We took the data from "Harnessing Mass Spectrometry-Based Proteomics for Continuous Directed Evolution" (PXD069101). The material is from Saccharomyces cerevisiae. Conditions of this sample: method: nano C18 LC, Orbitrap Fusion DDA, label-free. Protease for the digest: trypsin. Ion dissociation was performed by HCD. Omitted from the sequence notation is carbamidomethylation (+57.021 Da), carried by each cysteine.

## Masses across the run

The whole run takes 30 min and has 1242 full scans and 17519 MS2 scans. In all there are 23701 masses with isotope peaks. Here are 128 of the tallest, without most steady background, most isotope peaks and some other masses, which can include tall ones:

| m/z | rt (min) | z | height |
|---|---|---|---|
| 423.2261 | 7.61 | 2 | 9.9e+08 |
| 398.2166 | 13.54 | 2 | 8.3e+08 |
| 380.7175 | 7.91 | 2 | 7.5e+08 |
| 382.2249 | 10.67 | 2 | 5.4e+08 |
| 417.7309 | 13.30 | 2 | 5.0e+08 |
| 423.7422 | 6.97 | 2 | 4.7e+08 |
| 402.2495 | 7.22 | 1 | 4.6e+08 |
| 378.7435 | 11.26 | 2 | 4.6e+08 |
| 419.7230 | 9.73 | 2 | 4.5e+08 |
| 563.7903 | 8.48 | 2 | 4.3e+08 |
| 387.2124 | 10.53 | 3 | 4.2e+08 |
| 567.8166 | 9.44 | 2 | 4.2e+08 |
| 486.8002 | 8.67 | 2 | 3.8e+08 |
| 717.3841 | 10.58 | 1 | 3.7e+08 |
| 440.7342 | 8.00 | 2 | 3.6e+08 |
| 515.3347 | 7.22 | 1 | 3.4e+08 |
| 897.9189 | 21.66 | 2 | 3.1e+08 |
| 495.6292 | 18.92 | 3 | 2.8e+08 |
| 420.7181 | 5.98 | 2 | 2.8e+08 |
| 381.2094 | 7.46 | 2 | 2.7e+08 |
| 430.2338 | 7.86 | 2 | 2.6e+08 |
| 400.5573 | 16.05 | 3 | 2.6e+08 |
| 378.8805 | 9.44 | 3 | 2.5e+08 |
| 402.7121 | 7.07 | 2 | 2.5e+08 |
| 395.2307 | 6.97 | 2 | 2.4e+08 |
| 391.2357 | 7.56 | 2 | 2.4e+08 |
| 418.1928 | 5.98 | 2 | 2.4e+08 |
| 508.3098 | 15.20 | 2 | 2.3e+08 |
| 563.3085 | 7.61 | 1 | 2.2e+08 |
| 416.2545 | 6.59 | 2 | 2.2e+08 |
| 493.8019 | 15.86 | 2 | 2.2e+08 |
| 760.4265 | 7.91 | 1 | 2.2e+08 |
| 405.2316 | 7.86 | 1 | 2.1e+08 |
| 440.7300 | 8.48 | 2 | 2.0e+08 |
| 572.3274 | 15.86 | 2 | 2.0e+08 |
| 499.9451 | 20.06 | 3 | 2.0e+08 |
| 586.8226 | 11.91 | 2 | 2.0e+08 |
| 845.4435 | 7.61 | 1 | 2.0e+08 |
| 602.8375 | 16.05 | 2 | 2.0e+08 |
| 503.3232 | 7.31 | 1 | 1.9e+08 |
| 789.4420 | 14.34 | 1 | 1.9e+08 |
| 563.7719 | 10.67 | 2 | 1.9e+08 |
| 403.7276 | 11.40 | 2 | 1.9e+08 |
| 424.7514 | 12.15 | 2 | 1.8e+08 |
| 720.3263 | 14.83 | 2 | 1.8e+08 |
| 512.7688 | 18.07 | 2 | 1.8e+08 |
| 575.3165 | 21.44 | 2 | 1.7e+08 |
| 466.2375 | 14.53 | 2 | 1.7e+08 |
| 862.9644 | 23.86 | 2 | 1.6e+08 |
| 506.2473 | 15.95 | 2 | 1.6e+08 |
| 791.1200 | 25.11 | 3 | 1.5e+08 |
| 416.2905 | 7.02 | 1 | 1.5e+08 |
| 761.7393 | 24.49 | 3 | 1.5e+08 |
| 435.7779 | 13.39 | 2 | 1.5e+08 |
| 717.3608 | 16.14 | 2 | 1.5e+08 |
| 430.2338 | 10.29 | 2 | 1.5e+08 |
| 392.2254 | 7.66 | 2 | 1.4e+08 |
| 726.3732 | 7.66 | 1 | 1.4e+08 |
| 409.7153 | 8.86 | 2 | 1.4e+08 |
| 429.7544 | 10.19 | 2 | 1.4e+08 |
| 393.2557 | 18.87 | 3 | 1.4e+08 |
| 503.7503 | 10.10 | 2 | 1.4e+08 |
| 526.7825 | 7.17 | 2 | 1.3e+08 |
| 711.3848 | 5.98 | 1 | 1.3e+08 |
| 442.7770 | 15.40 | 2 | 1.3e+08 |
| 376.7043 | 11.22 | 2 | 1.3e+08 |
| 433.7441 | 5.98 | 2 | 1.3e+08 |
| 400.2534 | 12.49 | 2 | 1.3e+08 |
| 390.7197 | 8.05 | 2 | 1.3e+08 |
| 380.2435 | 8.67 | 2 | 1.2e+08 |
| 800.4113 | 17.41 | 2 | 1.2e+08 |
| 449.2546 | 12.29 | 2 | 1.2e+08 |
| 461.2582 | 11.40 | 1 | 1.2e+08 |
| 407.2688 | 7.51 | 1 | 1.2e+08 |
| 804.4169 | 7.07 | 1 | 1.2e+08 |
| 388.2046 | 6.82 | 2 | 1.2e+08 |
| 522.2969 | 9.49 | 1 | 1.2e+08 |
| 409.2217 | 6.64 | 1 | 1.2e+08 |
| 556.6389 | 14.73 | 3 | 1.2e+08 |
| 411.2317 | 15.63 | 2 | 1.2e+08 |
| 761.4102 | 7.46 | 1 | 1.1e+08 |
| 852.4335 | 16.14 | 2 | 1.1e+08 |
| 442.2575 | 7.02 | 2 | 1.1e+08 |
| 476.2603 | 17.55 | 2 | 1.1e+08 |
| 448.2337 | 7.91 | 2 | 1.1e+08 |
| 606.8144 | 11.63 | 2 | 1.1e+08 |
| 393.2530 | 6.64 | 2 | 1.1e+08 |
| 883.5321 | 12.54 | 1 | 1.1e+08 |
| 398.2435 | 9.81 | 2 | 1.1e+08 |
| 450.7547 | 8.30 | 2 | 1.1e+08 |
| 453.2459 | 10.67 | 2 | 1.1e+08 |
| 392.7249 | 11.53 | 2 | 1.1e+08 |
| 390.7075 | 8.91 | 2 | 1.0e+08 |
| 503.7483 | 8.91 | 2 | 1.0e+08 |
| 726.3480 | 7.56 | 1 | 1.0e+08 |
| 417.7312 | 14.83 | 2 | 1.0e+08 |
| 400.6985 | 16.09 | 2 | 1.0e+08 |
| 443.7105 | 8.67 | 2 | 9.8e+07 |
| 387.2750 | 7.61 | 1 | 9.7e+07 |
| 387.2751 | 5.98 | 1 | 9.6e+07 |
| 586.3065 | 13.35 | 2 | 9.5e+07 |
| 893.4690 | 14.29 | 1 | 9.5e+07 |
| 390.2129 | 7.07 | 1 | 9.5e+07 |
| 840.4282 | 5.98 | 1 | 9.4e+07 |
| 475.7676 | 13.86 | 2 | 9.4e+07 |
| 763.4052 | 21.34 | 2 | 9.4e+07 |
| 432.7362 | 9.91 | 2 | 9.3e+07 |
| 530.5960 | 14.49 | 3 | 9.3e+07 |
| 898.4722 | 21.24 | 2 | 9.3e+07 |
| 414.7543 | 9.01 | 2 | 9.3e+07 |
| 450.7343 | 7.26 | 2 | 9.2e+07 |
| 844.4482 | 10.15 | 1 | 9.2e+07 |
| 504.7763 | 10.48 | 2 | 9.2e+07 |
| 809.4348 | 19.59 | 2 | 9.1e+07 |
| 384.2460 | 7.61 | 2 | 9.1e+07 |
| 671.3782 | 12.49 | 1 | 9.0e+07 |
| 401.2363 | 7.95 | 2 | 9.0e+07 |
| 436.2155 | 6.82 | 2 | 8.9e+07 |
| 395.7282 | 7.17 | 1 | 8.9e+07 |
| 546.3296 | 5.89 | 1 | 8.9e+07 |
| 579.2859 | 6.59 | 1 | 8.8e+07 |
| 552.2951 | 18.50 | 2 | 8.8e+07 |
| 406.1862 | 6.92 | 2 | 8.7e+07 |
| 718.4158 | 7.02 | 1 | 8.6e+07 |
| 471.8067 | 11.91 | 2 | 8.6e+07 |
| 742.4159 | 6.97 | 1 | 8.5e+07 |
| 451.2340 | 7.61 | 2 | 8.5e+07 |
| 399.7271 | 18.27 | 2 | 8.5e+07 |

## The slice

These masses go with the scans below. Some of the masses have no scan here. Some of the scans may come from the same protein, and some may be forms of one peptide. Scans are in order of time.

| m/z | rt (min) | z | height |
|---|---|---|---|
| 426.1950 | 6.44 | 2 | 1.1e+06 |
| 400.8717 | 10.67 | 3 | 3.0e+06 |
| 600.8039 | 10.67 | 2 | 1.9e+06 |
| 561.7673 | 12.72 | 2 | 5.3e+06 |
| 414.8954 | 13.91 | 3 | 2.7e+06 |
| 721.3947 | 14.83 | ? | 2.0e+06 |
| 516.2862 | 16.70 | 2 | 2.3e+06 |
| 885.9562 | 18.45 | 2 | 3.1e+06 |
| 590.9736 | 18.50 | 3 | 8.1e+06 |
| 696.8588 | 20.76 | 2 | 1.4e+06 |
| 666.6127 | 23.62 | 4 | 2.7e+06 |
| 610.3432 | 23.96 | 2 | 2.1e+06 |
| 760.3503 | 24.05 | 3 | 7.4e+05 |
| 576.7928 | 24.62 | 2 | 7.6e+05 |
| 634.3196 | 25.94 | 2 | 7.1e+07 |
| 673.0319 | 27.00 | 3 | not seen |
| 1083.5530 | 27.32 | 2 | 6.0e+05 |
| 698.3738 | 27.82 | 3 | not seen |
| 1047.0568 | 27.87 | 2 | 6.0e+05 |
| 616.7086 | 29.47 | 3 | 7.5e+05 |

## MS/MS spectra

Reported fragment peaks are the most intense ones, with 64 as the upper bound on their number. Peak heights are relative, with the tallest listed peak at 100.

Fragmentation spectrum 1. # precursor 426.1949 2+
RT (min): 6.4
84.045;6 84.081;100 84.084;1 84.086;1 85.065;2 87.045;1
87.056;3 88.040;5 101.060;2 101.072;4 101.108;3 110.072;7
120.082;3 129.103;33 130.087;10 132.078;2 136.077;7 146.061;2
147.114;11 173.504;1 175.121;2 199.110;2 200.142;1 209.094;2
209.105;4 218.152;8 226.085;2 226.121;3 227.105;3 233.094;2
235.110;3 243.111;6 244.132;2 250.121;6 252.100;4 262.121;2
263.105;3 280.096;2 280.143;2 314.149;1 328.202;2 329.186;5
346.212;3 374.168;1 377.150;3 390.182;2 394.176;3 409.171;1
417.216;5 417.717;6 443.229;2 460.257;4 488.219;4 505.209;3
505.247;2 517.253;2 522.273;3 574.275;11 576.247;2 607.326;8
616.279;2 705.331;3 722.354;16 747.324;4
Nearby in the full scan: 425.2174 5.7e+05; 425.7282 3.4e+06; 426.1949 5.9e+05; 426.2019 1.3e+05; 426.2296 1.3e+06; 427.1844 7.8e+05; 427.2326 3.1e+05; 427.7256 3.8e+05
Assignments:
* 175.121 = y1+
* 517.253 = y4+
* 574.275 = y5+
* 87.056 = a1+
* 250.121 = a2+
* 136.077 = imm. Y
Assignment: NYGNNNR
ID confidence: highly likely

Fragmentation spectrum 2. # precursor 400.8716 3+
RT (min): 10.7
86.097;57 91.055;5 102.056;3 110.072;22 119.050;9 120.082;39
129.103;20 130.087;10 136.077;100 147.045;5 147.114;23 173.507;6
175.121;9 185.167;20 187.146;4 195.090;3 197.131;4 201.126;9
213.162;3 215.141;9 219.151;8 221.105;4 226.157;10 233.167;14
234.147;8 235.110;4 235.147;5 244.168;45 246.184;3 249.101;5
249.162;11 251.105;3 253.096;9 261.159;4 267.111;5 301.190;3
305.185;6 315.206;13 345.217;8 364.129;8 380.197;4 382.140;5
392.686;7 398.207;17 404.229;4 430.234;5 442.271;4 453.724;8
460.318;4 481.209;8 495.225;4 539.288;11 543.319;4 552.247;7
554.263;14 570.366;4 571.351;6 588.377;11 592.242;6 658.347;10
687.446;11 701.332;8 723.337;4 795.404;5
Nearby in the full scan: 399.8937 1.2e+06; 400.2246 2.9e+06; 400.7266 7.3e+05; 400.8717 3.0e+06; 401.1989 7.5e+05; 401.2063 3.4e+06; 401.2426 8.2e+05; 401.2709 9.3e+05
Assignments:
* 147.114 = y1+
* 244.168 = y2+
* 315.206 = y3+
* 430.234 = y4+
* 543.319 = y5+
* 658.347 = y6+
* 795.404 = y7+
* 398.207 = y7++
* 129.103 = y1-H2O+
* 130.087 = y1-NH3+
* 226.157 = y2-H2O+
* 453.724 = y8-H2O++
* 249.162 = a2+
* 249.101 = int EH-H2O
* 253.096 = int HD
* 267.111 = int EH
* 364.129 = int EHD-H2O
* 380.197 = int LEH
* 382.140 = int EHD
* 481.209 = int HDID
* 495.225 = int LEHD
* 86.097 = imm. L/I
* 102.056 = imm. E
* 110.072 = imm. H
* 136.077 = imm. Y
Assignment: YLEHDIDAPK
ID confidence: almost certain

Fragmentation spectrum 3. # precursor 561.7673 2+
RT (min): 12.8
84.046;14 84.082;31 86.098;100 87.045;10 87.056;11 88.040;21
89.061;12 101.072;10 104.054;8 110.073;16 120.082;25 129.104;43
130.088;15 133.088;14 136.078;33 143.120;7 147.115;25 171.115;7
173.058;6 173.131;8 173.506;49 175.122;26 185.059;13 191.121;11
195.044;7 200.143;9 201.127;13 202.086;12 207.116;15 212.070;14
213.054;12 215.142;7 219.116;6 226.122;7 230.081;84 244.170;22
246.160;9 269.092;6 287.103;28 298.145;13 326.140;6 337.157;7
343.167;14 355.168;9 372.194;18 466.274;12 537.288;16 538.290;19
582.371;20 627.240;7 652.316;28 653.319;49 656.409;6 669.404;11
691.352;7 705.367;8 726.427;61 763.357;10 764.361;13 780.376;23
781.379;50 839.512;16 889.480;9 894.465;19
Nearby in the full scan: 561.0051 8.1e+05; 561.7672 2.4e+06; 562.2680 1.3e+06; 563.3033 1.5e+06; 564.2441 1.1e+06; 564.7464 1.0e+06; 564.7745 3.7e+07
Assignments:
* 175.122 = y1+
* 537.288 = y4+
* 652.316 = y5+
* 780.376 = y6+
* 230.081 = b2+
* 343.167 = b3+
* 763.357 = y6-NH3+
* 212.070 = b2-H2O+
* 213.054 = b2-NH3+
* 326.140 = b3-NH3+
* 88.040 = a1+
* 202.086 = a2+
* 84.046 = imm. Q-NH3
* 86.098 = imm. L/I
* 87.056 = imm. N
* 101.072 = imm. Q
* 120.082 = imm. F
Assignment: DNLQDSFQR
ID confidence: almost certain

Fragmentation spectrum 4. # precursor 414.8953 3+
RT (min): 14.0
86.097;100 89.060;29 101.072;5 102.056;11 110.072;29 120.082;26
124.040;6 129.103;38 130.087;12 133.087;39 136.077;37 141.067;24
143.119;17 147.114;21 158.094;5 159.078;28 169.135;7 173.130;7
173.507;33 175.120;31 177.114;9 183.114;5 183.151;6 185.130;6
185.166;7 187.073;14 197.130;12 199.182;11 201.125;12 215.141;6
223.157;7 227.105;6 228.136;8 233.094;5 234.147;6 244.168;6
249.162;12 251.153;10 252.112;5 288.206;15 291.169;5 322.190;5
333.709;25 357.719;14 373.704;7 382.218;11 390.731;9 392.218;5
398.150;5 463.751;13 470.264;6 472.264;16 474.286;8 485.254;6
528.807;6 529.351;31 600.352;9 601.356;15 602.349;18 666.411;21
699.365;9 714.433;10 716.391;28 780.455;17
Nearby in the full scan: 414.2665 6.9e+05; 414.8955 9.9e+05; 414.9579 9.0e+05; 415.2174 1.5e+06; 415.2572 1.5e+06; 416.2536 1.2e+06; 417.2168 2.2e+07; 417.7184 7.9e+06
Assignments:
* 175.120 = y1+
* 288.206 = y2+
* 529.351 = y4+
* 666.411 = y5+
* 333.709 = y5++
* 780.455 = y6+
* 390.731 = y6++
* 472.264 = y7++
* 528.807 = y8++
* 187.073 = b2+
* 158.094 = y1-NH3+
* 382.218 = y6-NH3++
* 463.751 = y7-NH3++
* 159.078 = a2+
* 223.157 = int HI-CO
* 251.153 = int HI
* 252.112 = int NH
* 86.097 = imm. L/I
* 101.072 = imm. Q
* 102.056 = imm. E
* 110.072 = imm. H
* 136.077 = imm. Y
Assignment: GEIYNHIQLR
ID confidence: almost certain

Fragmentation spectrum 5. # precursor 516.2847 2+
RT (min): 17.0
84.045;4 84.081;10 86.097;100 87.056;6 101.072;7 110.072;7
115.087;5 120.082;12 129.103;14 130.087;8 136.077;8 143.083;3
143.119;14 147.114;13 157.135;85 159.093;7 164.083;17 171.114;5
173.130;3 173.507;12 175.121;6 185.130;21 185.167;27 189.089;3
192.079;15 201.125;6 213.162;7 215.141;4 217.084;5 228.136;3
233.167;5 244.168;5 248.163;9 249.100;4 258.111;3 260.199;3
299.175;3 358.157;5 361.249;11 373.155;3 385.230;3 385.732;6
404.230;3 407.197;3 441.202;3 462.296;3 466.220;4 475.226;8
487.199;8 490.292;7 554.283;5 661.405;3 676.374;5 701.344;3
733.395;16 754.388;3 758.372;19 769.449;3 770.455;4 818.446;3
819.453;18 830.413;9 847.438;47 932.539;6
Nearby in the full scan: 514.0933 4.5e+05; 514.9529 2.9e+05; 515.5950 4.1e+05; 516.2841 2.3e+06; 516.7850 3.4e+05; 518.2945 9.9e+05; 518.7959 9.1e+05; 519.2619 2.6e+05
Assignments:
* 147.114 = y1+
* 248.163 = y2+
* 361.249 = y3+
* 490.292 = y4+
* 676.374 = y5+
* 733.395 = y6+
* 847.438 = y7+
* 185.130 = b2+
* 299.175 = b3+
* 129.103 = y1-H2O+
* 130.087 = y1-NH3+
* 830.413 = y7-NH3+
* 157.135 = a2+
* 215.141 = int LT
* 228.136 = int IN
* 358.157 = int NGW
* 373.155 = int GWE
* 487.199 = int NGWE
* 84.045 = imm. E-H2O
* 84.081 = imm. K-NH3
* 86.097 = imm. L/I
* 87.056 = imm. N
* 159.093 = imm. W
Assignment: AINGWELTK
ID confidence: almost certain

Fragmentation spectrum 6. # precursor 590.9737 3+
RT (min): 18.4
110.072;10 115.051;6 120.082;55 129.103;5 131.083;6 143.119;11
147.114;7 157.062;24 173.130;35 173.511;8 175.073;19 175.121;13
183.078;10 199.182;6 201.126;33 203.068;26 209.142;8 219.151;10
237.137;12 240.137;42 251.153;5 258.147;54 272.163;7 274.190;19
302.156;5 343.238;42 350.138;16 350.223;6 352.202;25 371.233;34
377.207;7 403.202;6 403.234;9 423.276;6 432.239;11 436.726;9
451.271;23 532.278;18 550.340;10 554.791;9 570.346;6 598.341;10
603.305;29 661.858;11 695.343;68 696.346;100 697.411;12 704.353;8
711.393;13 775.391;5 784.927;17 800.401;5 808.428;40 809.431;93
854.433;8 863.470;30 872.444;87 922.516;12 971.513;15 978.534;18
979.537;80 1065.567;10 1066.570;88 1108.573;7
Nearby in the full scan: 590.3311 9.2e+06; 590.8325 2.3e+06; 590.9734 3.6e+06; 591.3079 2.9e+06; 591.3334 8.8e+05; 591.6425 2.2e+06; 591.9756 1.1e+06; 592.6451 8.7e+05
Assignments:
* 147.114 = y1+
* 377.207 = y3+
* 603.305 = y5+
* 302.156 = y5++
* 704.353 = y6+
* 775.391 = y7+
* 872.444 = y8+
* 436.726 = y8++
* 971.513 = y9+
* 1108.573 = y10+
* 554.791 = y10++
* 661.858 = y12++
* 711.393 = y13++
* 784.927 = y14++
* 203.068 = b2+
* 350.138 = b3+
* 800.401 = b7+
* 129.103 = y1-H2O+
* 258.147 = y2-H2O+
* 854.433 = y8-H2O+
* 175.073 = a2+
* 350.223 = int LHV
* 352.202 = int TLH
* 451.271 = int VTLH
* 110.072 = imm. H
* 120.082 = imm. F
Assignment: SDFVTLHVPATPETEK
ID confidence: almost certain

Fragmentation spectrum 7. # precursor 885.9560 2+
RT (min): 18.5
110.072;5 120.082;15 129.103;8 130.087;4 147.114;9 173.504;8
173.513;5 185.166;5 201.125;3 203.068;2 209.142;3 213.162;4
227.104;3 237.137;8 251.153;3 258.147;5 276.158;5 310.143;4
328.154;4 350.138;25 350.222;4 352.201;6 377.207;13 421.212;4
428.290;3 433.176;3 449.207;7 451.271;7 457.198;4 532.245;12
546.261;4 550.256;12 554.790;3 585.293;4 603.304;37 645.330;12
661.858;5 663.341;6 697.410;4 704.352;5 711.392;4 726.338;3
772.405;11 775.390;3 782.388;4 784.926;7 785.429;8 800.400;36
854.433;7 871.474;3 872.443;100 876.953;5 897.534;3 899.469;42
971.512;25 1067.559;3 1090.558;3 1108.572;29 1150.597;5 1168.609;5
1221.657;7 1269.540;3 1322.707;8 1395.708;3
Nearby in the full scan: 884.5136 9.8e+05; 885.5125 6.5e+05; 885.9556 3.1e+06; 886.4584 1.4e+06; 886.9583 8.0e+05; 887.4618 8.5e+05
The same neutral mass as scan 6, at another charge and at about the same time. Shared peaks include scan 6's y7+, y8+, y9+, y10+, y10++, y12++, y13++ and y14++.
Assignments:
* 147.114 = y1+
* 276.158 = y2+
* 377.207 = y3+
* 603.304 = y5+
* 704.352 = y6+
* 775.390 = y7+
* 872.443 = y8+
* 971.512 = y9+
* 1108.572 = y10+
* 554.790 = y10++
* 1221.657 = y11+
* 1322.707 = y12+
* 661.858 = y12++
* 711.392 = y13++
* 784.926 = y14++
* 203.068 = b2+
* 350.138 = b3+
* 449.207 = b4+
* 550.256 = b5+
* 663.341 = b6+
* 800.400 = b7+
* 899.469 = b8+
* 1067.559 = b10+
* 1168.609 = b11+
* 129.103 = y1-H2O+
* 130.087 = y1-NH3+
* 258.147 = y2-H2O+
* 585.293 = y5-H2O+
* 854.433 = y8-H2O+
* 1090.558 = y10-H2O+
* 532.245 = b5-H2O+
* 645.330 = b6-H2O+
* 782.388 = b7-H2O+
* 1150.597 = b11-H2O+
* 421.212 = a4+
* 772.405 = a7+
* 871.474 = a8+
* 876.953 = precursor-H2O++
* 201.125 = int VT
* 209.142 = int HV-CO
* 227.104 = int PE
* 237.137 = int HV
* 251.153 = int LH
* 310.143 = int TPE-H2O
* 328.154 = int TPE
* 350.222 = int LHV
* 352.201 = int TLH
* 451.271 = int VTLH
* 457.198 = int PETE
* 110.072 = imm. H
* 120.082 = imm. F
* 785.429 = y14++ 13C
Assignment: SDFVTLHVPATPETEK
ID confidence: almost certain

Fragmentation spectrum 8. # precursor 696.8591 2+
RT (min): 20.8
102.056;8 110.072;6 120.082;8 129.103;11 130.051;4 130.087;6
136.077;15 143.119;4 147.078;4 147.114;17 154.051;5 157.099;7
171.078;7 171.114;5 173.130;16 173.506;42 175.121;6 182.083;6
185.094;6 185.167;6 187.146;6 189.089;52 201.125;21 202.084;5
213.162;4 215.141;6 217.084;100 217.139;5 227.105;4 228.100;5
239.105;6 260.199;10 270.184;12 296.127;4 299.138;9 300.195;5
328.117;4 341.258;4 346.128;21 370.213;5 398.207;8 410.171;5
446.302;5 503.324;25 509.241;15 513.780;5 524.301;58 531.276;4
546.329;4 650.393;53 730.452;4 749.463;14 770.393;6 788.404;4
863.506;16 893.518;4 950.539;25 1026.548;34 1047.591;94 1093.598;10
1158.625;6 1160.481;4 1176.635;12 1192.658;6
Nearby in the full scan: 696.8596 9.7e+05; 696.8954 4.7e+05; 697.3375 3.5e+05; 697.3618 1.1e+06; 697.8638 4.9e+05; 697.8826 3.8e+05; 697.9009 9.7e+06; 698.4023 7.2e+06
Assignments:
* 147.114 = y1+
* 260.199 = y2+
* 446.302 = y4+
* 503.324 = y5+
* 650.393 = y6+
* 749.463 = y7+
* 863.506 = y8+
* 950.539 = y9+
* 1047.591 = y10+
* 524.301 = y10++
* 1176.635 = y11+
* 217.084 = b2+
* 346.128 = b3+
* 129.103 = y1-H2O+
* 130.087 = y1-NH3+
* 341.258 = y3-H2O+
* 1158.625 = y11-H2O+
* 328.117 = b3-H2O+
* 189.089 = a2+
* 157.099 = int PS-CO
* 185.094 = int PS
* 185.167 = int VL-CO
* 202.084 = int SN
* 213.162 = int VL
* 227.105 = int EP
* 299.138 = int PSN
* 300.195 = int SVL
* 398.207 = int PSNV
* 102.056 = imm. E
* 120.082 = imm. F
Assignment: SEEPSNVFGSVLK
ID confidence: almost certain

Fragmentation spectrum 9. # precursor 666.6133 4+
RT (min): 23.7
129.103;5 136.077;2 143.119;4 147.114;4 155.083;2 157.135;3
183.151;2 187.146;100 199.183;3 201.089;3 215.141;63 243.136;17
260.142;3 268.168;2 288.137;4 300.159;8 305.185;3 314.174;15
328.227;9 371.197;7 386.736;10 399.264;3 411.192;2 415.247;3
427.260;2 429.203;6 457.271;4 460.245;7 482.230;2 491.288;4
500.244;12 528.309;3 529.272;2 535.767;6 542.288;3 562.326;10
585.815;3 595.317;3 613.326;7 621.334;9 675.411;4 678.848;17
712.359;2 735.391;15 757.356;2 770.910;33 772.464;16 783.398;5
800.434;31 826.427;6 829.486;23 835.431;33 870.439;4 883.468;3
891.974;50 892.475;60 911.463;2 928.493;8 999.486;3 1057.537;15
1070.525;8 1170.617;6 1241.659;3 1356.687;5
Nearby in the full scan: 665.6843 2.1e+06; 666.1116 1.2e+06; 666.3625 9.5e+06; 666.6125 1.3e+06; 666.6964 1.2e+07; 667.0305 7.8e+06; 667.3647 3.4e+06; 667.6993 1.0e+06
Assignments: no assignments
Assignment: no peptide assigned

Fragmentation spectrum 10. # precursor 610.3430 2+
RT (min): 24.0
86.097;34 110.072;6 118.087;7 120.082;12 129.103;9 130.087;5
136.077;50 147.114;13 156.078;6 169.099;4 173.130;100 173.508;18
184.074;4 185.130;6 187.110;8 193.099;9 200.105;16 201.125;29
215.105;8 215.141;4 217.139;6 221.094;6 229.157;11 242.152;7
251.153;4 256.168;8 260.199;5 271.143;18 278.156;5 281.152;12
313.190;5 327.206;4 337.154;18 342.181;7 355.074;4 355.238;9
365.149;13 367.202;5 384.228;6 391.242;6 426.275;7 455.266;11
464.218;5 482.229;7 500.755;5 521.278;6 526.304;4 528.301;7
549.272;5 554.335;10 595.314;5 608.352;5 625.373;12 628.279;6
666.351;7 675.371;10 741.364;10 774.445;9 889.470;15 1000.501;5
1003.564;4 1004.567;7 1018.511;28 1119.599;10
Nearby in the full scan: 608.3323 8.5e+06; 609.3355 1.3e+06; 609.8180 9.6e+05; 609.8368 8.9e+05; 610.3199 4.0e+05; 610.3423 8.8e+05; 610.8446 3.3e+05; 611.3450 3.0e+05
Assignments:
* 147.114 = y1+
* 666.351 = y5+
* 342.181 = b4+
* 455.266 = b5+
* 554.335 = b6+
* 129.103 = y1-H2O+
* 130.087 = y1-NH3+
* 86.097 = imm. L/I
* 136.077 = imm. Y
Assignment: AVGNIVNEIYK
ID confidence: highly likely

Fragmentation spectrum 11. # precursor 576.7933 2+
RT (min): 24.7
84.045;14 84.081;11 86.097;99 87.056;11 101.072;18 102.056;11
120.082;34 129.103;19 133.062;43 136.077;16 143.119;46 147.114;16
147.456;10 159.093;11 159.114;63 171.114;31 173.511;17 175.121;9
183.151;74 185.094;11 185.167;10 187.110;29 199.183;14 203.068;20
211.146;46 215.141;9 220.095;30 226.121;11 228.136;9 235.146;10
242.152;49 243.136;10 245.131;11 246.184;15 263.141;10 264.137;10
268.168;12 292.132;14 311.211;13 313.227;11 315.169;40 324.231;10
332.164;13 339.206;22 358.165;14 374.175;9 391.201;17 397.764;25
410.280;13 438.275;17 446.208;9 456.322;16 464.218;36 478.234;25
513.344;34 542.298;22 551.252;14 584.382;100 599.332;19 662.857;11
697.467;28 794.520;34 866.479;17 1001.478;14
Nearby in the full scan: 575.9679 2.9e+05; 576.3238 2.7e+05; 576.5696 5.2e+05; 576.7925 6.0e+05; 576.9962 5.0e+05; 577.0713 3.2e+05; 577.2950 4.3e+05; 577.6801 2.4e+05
Assignments:
* 133.062 = y1+
* 220.095 = y2+
* 464.218 = y4+
* 551.252 = y5+
* 171.114 = b2+
* 242.152 = b3+
* 203.068 = y2-NH3+
* 446.208 = y4-H2O+
* 143.119 = a2+
* 332.164 = int SPF
* 86.097 = imm. L/I
* 87.056 = imm. N
* 120.082 = imm. F
Assignment: GIAVFNSPFSN
ID confidence: almost certain

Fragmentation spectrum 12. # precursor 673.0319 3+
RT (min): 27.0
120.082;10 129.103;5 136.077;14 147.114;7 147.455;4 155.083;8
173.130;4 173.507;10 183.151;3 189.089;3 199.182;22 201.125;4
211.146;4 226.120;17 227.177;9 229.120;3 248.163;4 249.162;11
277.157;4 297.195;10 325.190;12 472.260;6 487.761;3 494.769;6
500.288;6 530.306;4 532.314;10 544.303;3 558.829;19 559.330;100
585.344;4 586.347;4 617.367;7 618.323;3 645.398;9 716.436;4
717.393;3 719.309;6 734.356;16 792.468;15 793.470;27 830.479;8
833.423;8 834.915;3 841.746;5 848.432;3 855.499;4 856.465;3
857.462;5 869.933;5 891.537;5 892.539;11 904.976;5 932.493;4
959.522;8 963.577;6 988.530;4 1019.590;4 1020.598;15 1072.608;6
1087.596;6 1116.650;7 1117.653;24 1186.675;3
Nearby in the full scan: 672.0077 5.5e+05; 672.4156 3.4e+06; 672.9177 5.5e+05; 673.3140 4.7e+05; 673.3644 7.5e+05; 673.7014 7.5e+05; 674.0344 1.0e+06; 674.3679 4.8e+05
Assignments:
* 147.114 = y1+
* 617.367 = y6+
* 716.436 = y7+
* 830.479 = y8+
* 959.522 = y9+
* 1072.608 = y10+
* 189.089 = b2+
* 719.309 = b7+
* 129.103 = y1-H2O+
Assignment: STGDMNILLLENVNATAIK
ID confidence: highly likely

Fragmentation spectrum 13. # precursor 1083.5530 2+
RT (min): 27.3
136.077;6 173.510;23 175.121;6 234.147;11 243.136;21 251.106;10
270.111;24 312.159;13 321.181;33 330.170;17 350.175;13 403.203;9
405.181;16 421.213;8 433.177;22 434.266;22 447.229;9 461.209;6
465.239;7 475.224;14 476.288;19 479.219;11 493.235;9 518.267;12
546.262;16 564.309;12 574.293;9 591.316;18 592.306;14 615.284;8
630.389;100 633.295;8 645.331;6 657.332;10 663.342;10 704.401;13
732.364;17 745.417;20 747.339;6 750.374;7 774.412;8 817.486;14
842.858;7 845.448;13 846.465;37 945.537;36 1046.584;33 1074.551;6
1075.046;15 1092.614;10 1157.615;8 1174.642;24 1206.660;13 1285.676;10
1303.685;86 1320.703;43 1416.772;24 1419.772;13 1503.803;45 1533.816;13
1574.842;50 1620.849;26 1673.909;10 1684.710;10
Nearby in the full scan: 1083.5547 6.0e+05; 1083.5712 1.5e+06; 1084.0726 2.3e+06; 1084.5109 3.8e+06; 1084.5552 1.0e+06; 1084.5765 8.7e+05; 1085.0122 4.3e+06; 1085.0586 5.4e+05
Assignments:
* 175.121 = y1+
* 476.288 = y4+
* 591.316 = y5+
* 704.401 = y6+
* 817.486 = y7+
* 945.537 = y8+
* 1092.614 = y9+
* 1206.660 = y10+
* 1320.703 = y11+
* 1419.772 = y12+
* 1533.816 = y13+
* 1620.849 = y14+
* 270.111 = b3+
* 433.177 = b4+
* 546.262 = b5+
* 633.295 = b6+
* 747.339 = b7+
* 574.293 = y5-NH3+
* 1303.685 = y11-NH3+
* 615.284 = b6-H2O+
* 405.181 = a4+
* 518.267 = a5+
* 1074.551 = precursor-H2O++
* 1075.046 = precursor-NH3++
* 479.219 = int DYLS
* 136.077 = imm. Y
Assignment: PGDYLSNVNNFQLIDSTLR
ID confidence: almost certain

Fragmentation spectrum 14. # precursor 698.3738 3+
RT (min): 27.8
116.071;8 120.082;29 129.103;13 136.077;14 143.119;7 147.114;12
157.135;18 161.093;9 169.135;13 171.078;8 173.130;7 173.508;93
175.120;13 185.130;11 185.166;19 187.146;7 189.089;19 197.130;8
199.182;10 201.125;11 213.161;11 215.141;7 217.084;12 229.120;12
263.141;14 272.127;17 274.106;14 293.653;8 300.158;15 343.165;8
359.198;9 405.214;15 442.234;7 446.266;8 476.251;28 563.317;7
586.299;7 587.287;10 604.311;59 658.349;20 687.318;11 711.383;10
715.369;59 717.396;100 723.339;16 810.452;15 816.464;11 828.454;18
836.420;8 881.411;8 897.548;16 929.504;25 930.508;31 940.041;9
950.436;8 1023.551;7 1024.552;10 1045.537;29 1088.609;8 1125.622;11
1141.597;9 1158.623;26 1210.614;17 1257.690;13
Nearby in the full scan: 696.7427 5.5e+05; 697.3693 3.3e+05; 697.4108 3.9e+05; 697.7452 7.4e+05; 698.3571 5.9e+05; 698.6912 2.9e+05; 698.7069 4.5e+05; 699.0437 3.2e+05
Assignments:
* 175.120 = y1+
* 405.214 = y3+
* 476.251 = y4+
* 604.311 = y5+
* 717.396 = y6+
* 359.198 = y6++
* 816.464 = y7+
* 930.508 = y8+
* 1045.537 = y9+
* 1158.623 = y10+
* 1257.690 = y11+
* 189.089 = b2+
* 723.339 = b7+
* 836.420 = b8+
* 586.299 = y5-H2O+
* 587.287 = y5-NH3+
* 293.653 = y5-H2O++
* 1141.597 = y10-NH3+
* 171.078 = b2-H2O+
* 272.127 = b3-H2O+
* 161.093 = a2+
* 185.166 = int VL-CO
* 201.125 = int LD-CO
* 213.161 = int VL
* 229.120 = int LD
* 343.165 = int LDN
* 442.234 = int VLDN
* 136.077 = imm. Y
Assignment: STTYGNVLVLDNVIQATER
ID confidence: almost certain

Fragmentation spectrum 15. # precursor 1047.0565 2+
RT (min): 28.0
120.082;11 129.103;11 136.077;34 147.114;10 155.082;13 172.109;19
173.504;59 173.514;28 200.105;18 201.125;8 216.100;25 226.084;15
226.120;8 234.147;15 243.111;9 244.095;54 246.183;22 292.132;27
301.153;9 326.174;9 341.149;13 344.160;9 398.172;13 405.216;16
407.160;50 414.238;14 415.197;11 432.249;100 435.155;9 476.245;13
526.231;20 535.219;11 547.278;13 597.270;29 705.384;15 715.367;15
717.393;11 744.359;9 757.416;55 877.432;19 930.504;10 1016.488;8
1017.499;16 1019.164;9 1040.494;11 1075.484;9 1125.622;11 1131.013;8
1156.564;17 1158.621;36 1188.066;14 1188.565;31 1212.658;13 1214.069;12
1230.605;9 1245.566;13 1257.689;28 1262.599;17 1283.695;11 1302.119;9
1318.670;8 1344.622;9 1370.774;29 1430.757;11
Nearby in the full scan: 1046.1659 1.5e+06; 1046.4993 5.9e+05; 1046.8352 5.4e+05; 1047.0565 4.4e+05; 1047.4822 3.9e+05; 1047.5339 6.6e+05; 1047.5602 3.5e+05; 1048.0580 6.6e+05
The same neutral mass as scan 14, in a different charge state and at about the same time. Recurring here: scan 14's y3+, y4+, y6+, y8+, y10+ and y11+.
Assignments:
* 405.216 = y3+
* 476.245 = y4+
* 717.393 = y6+
* 930.504 = y8+
* 1158.621 = y10+
* 1257.689 = y11+
* 1370.774 = y12+
* 136.077 = imm. Y
Assignment: STTYGNVLVLDNVIQATER
ID confidence: highly likely

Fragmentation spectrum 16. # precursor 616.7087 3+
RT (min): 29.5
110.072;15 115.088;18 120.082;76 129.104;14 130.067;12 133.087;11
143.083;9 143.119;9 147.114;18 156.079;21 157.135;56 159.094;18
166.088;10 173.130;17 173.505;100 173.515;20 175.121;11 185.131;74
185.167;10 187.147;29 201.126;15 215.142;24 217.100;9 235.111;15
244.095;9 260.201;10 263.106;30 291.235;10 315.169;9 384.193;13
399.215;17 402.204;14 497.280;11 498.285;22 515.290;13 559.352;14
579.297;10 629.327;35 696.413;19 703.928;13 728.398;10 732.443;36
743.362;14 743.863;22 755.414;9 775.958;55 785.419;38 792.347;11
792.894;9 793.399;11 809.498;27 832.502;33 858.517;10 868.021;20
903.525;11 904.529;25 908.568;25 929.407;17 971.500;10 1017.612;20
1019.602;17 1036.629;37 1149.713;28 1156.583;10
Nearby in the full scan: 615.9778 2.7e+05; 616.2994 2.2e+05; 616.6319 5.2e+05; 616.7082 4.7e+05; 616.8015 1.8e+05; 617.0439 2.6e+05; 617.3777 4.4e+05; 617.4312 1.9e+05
Assignments:
* 147.114 = y1+
* 260.201 = y2+
* 187.147 = y3++
* 559.352 = y5+
* 696.413 = y6+
* 809.498 = y7+
* 908.568 = y8+
* 1036.629 = y9+
* 1149.713 = y10+
* 703.928 = y13++
* 732.443 = y14++
* 775.958 = y15++
* 832.502 = y16++
* 868.021 = y17++
* 185.131 = b2+
* 129.104 = y1-H2O+
* 1019.602 = y9-NH3+
* 157.135 = a2+
* 315.169 = int LSGG
* 110.072 = imm. H
Assignment: IALSGGSLIQVLHEGLLK
ID confidence: almost certain

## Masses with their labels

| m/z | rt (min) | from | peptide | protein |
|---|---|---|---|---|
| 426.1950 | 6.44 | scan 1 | NYGNNNR | PUB1 |
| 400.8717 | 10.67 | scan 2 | YLEHDIDAPK | ASN2 |
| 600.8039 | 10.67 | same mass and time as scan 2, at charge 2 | YLEHDIDAPK | ASN2 |
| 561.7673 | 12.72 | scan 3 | DNLQDSFQR | SER33 |
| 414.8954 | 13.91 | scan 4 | GEIYNHIQLR | ASN2 (or a close relative) |
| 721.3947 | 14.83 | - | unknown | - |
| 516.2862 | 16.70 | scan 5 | AINGWELTK | RPL17A (or a close relative) |
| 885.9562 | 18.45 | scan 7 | SDFVTLHVPATPETEK | SER33 (or a close relative) |
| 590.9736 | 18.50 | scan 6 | SDFVTLHVPATPETEK | SER33 (or a close relative) |
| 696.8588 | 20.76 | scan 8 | SEEPSNVFGSVLK | NOP56 |
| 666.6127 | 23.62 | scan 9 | unknown | - |
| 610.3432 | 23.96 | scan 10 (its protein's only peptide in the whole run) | AVGNIVNEIYK | YSH1 (rests on one peptide) |
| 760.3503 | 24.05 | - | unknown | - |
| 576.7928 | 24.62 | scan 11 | GIAVFNSPFSN | SER33 (or a close relative) |
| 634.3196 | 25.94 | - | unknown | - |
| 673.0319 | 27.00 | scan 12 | STGDMNILLLENVNATAIK | SER33 |
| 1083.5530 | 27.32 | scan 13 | PGDYLSNVNNFQLIDSTLR | LYS20 |
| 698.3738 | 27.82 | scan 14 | STTYGNVLVLDNVIQATER | SPE3 |
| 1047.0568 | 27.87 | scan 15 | STTYGNVLVLDNVIQATER | SPE3 |
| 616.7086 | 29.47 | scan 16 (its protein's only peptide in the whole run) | IALSGGSLIQVLHEGLLK | SOL1 (rests on one peptide) |

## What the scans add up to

- Scans 2 and 4: 2 peptides of Asparagine synthetase [glutamine-hydrolyzing] 2 (ASN2, P49090). These scans cover residues 75-84 and 105-114 of its 572 residues. 1 of the peptides could also come from a close relative.
- Scans 3, 6, 7, 11 and 12: 4 peptides of D-3-phosphoglycerate dehydrogenase 2 (SER33, P40510). These scans cover residues 7-15, 55-73, 145-155 and 251-266 of its 469 residues. 2 of the peptides could also come from a close relative.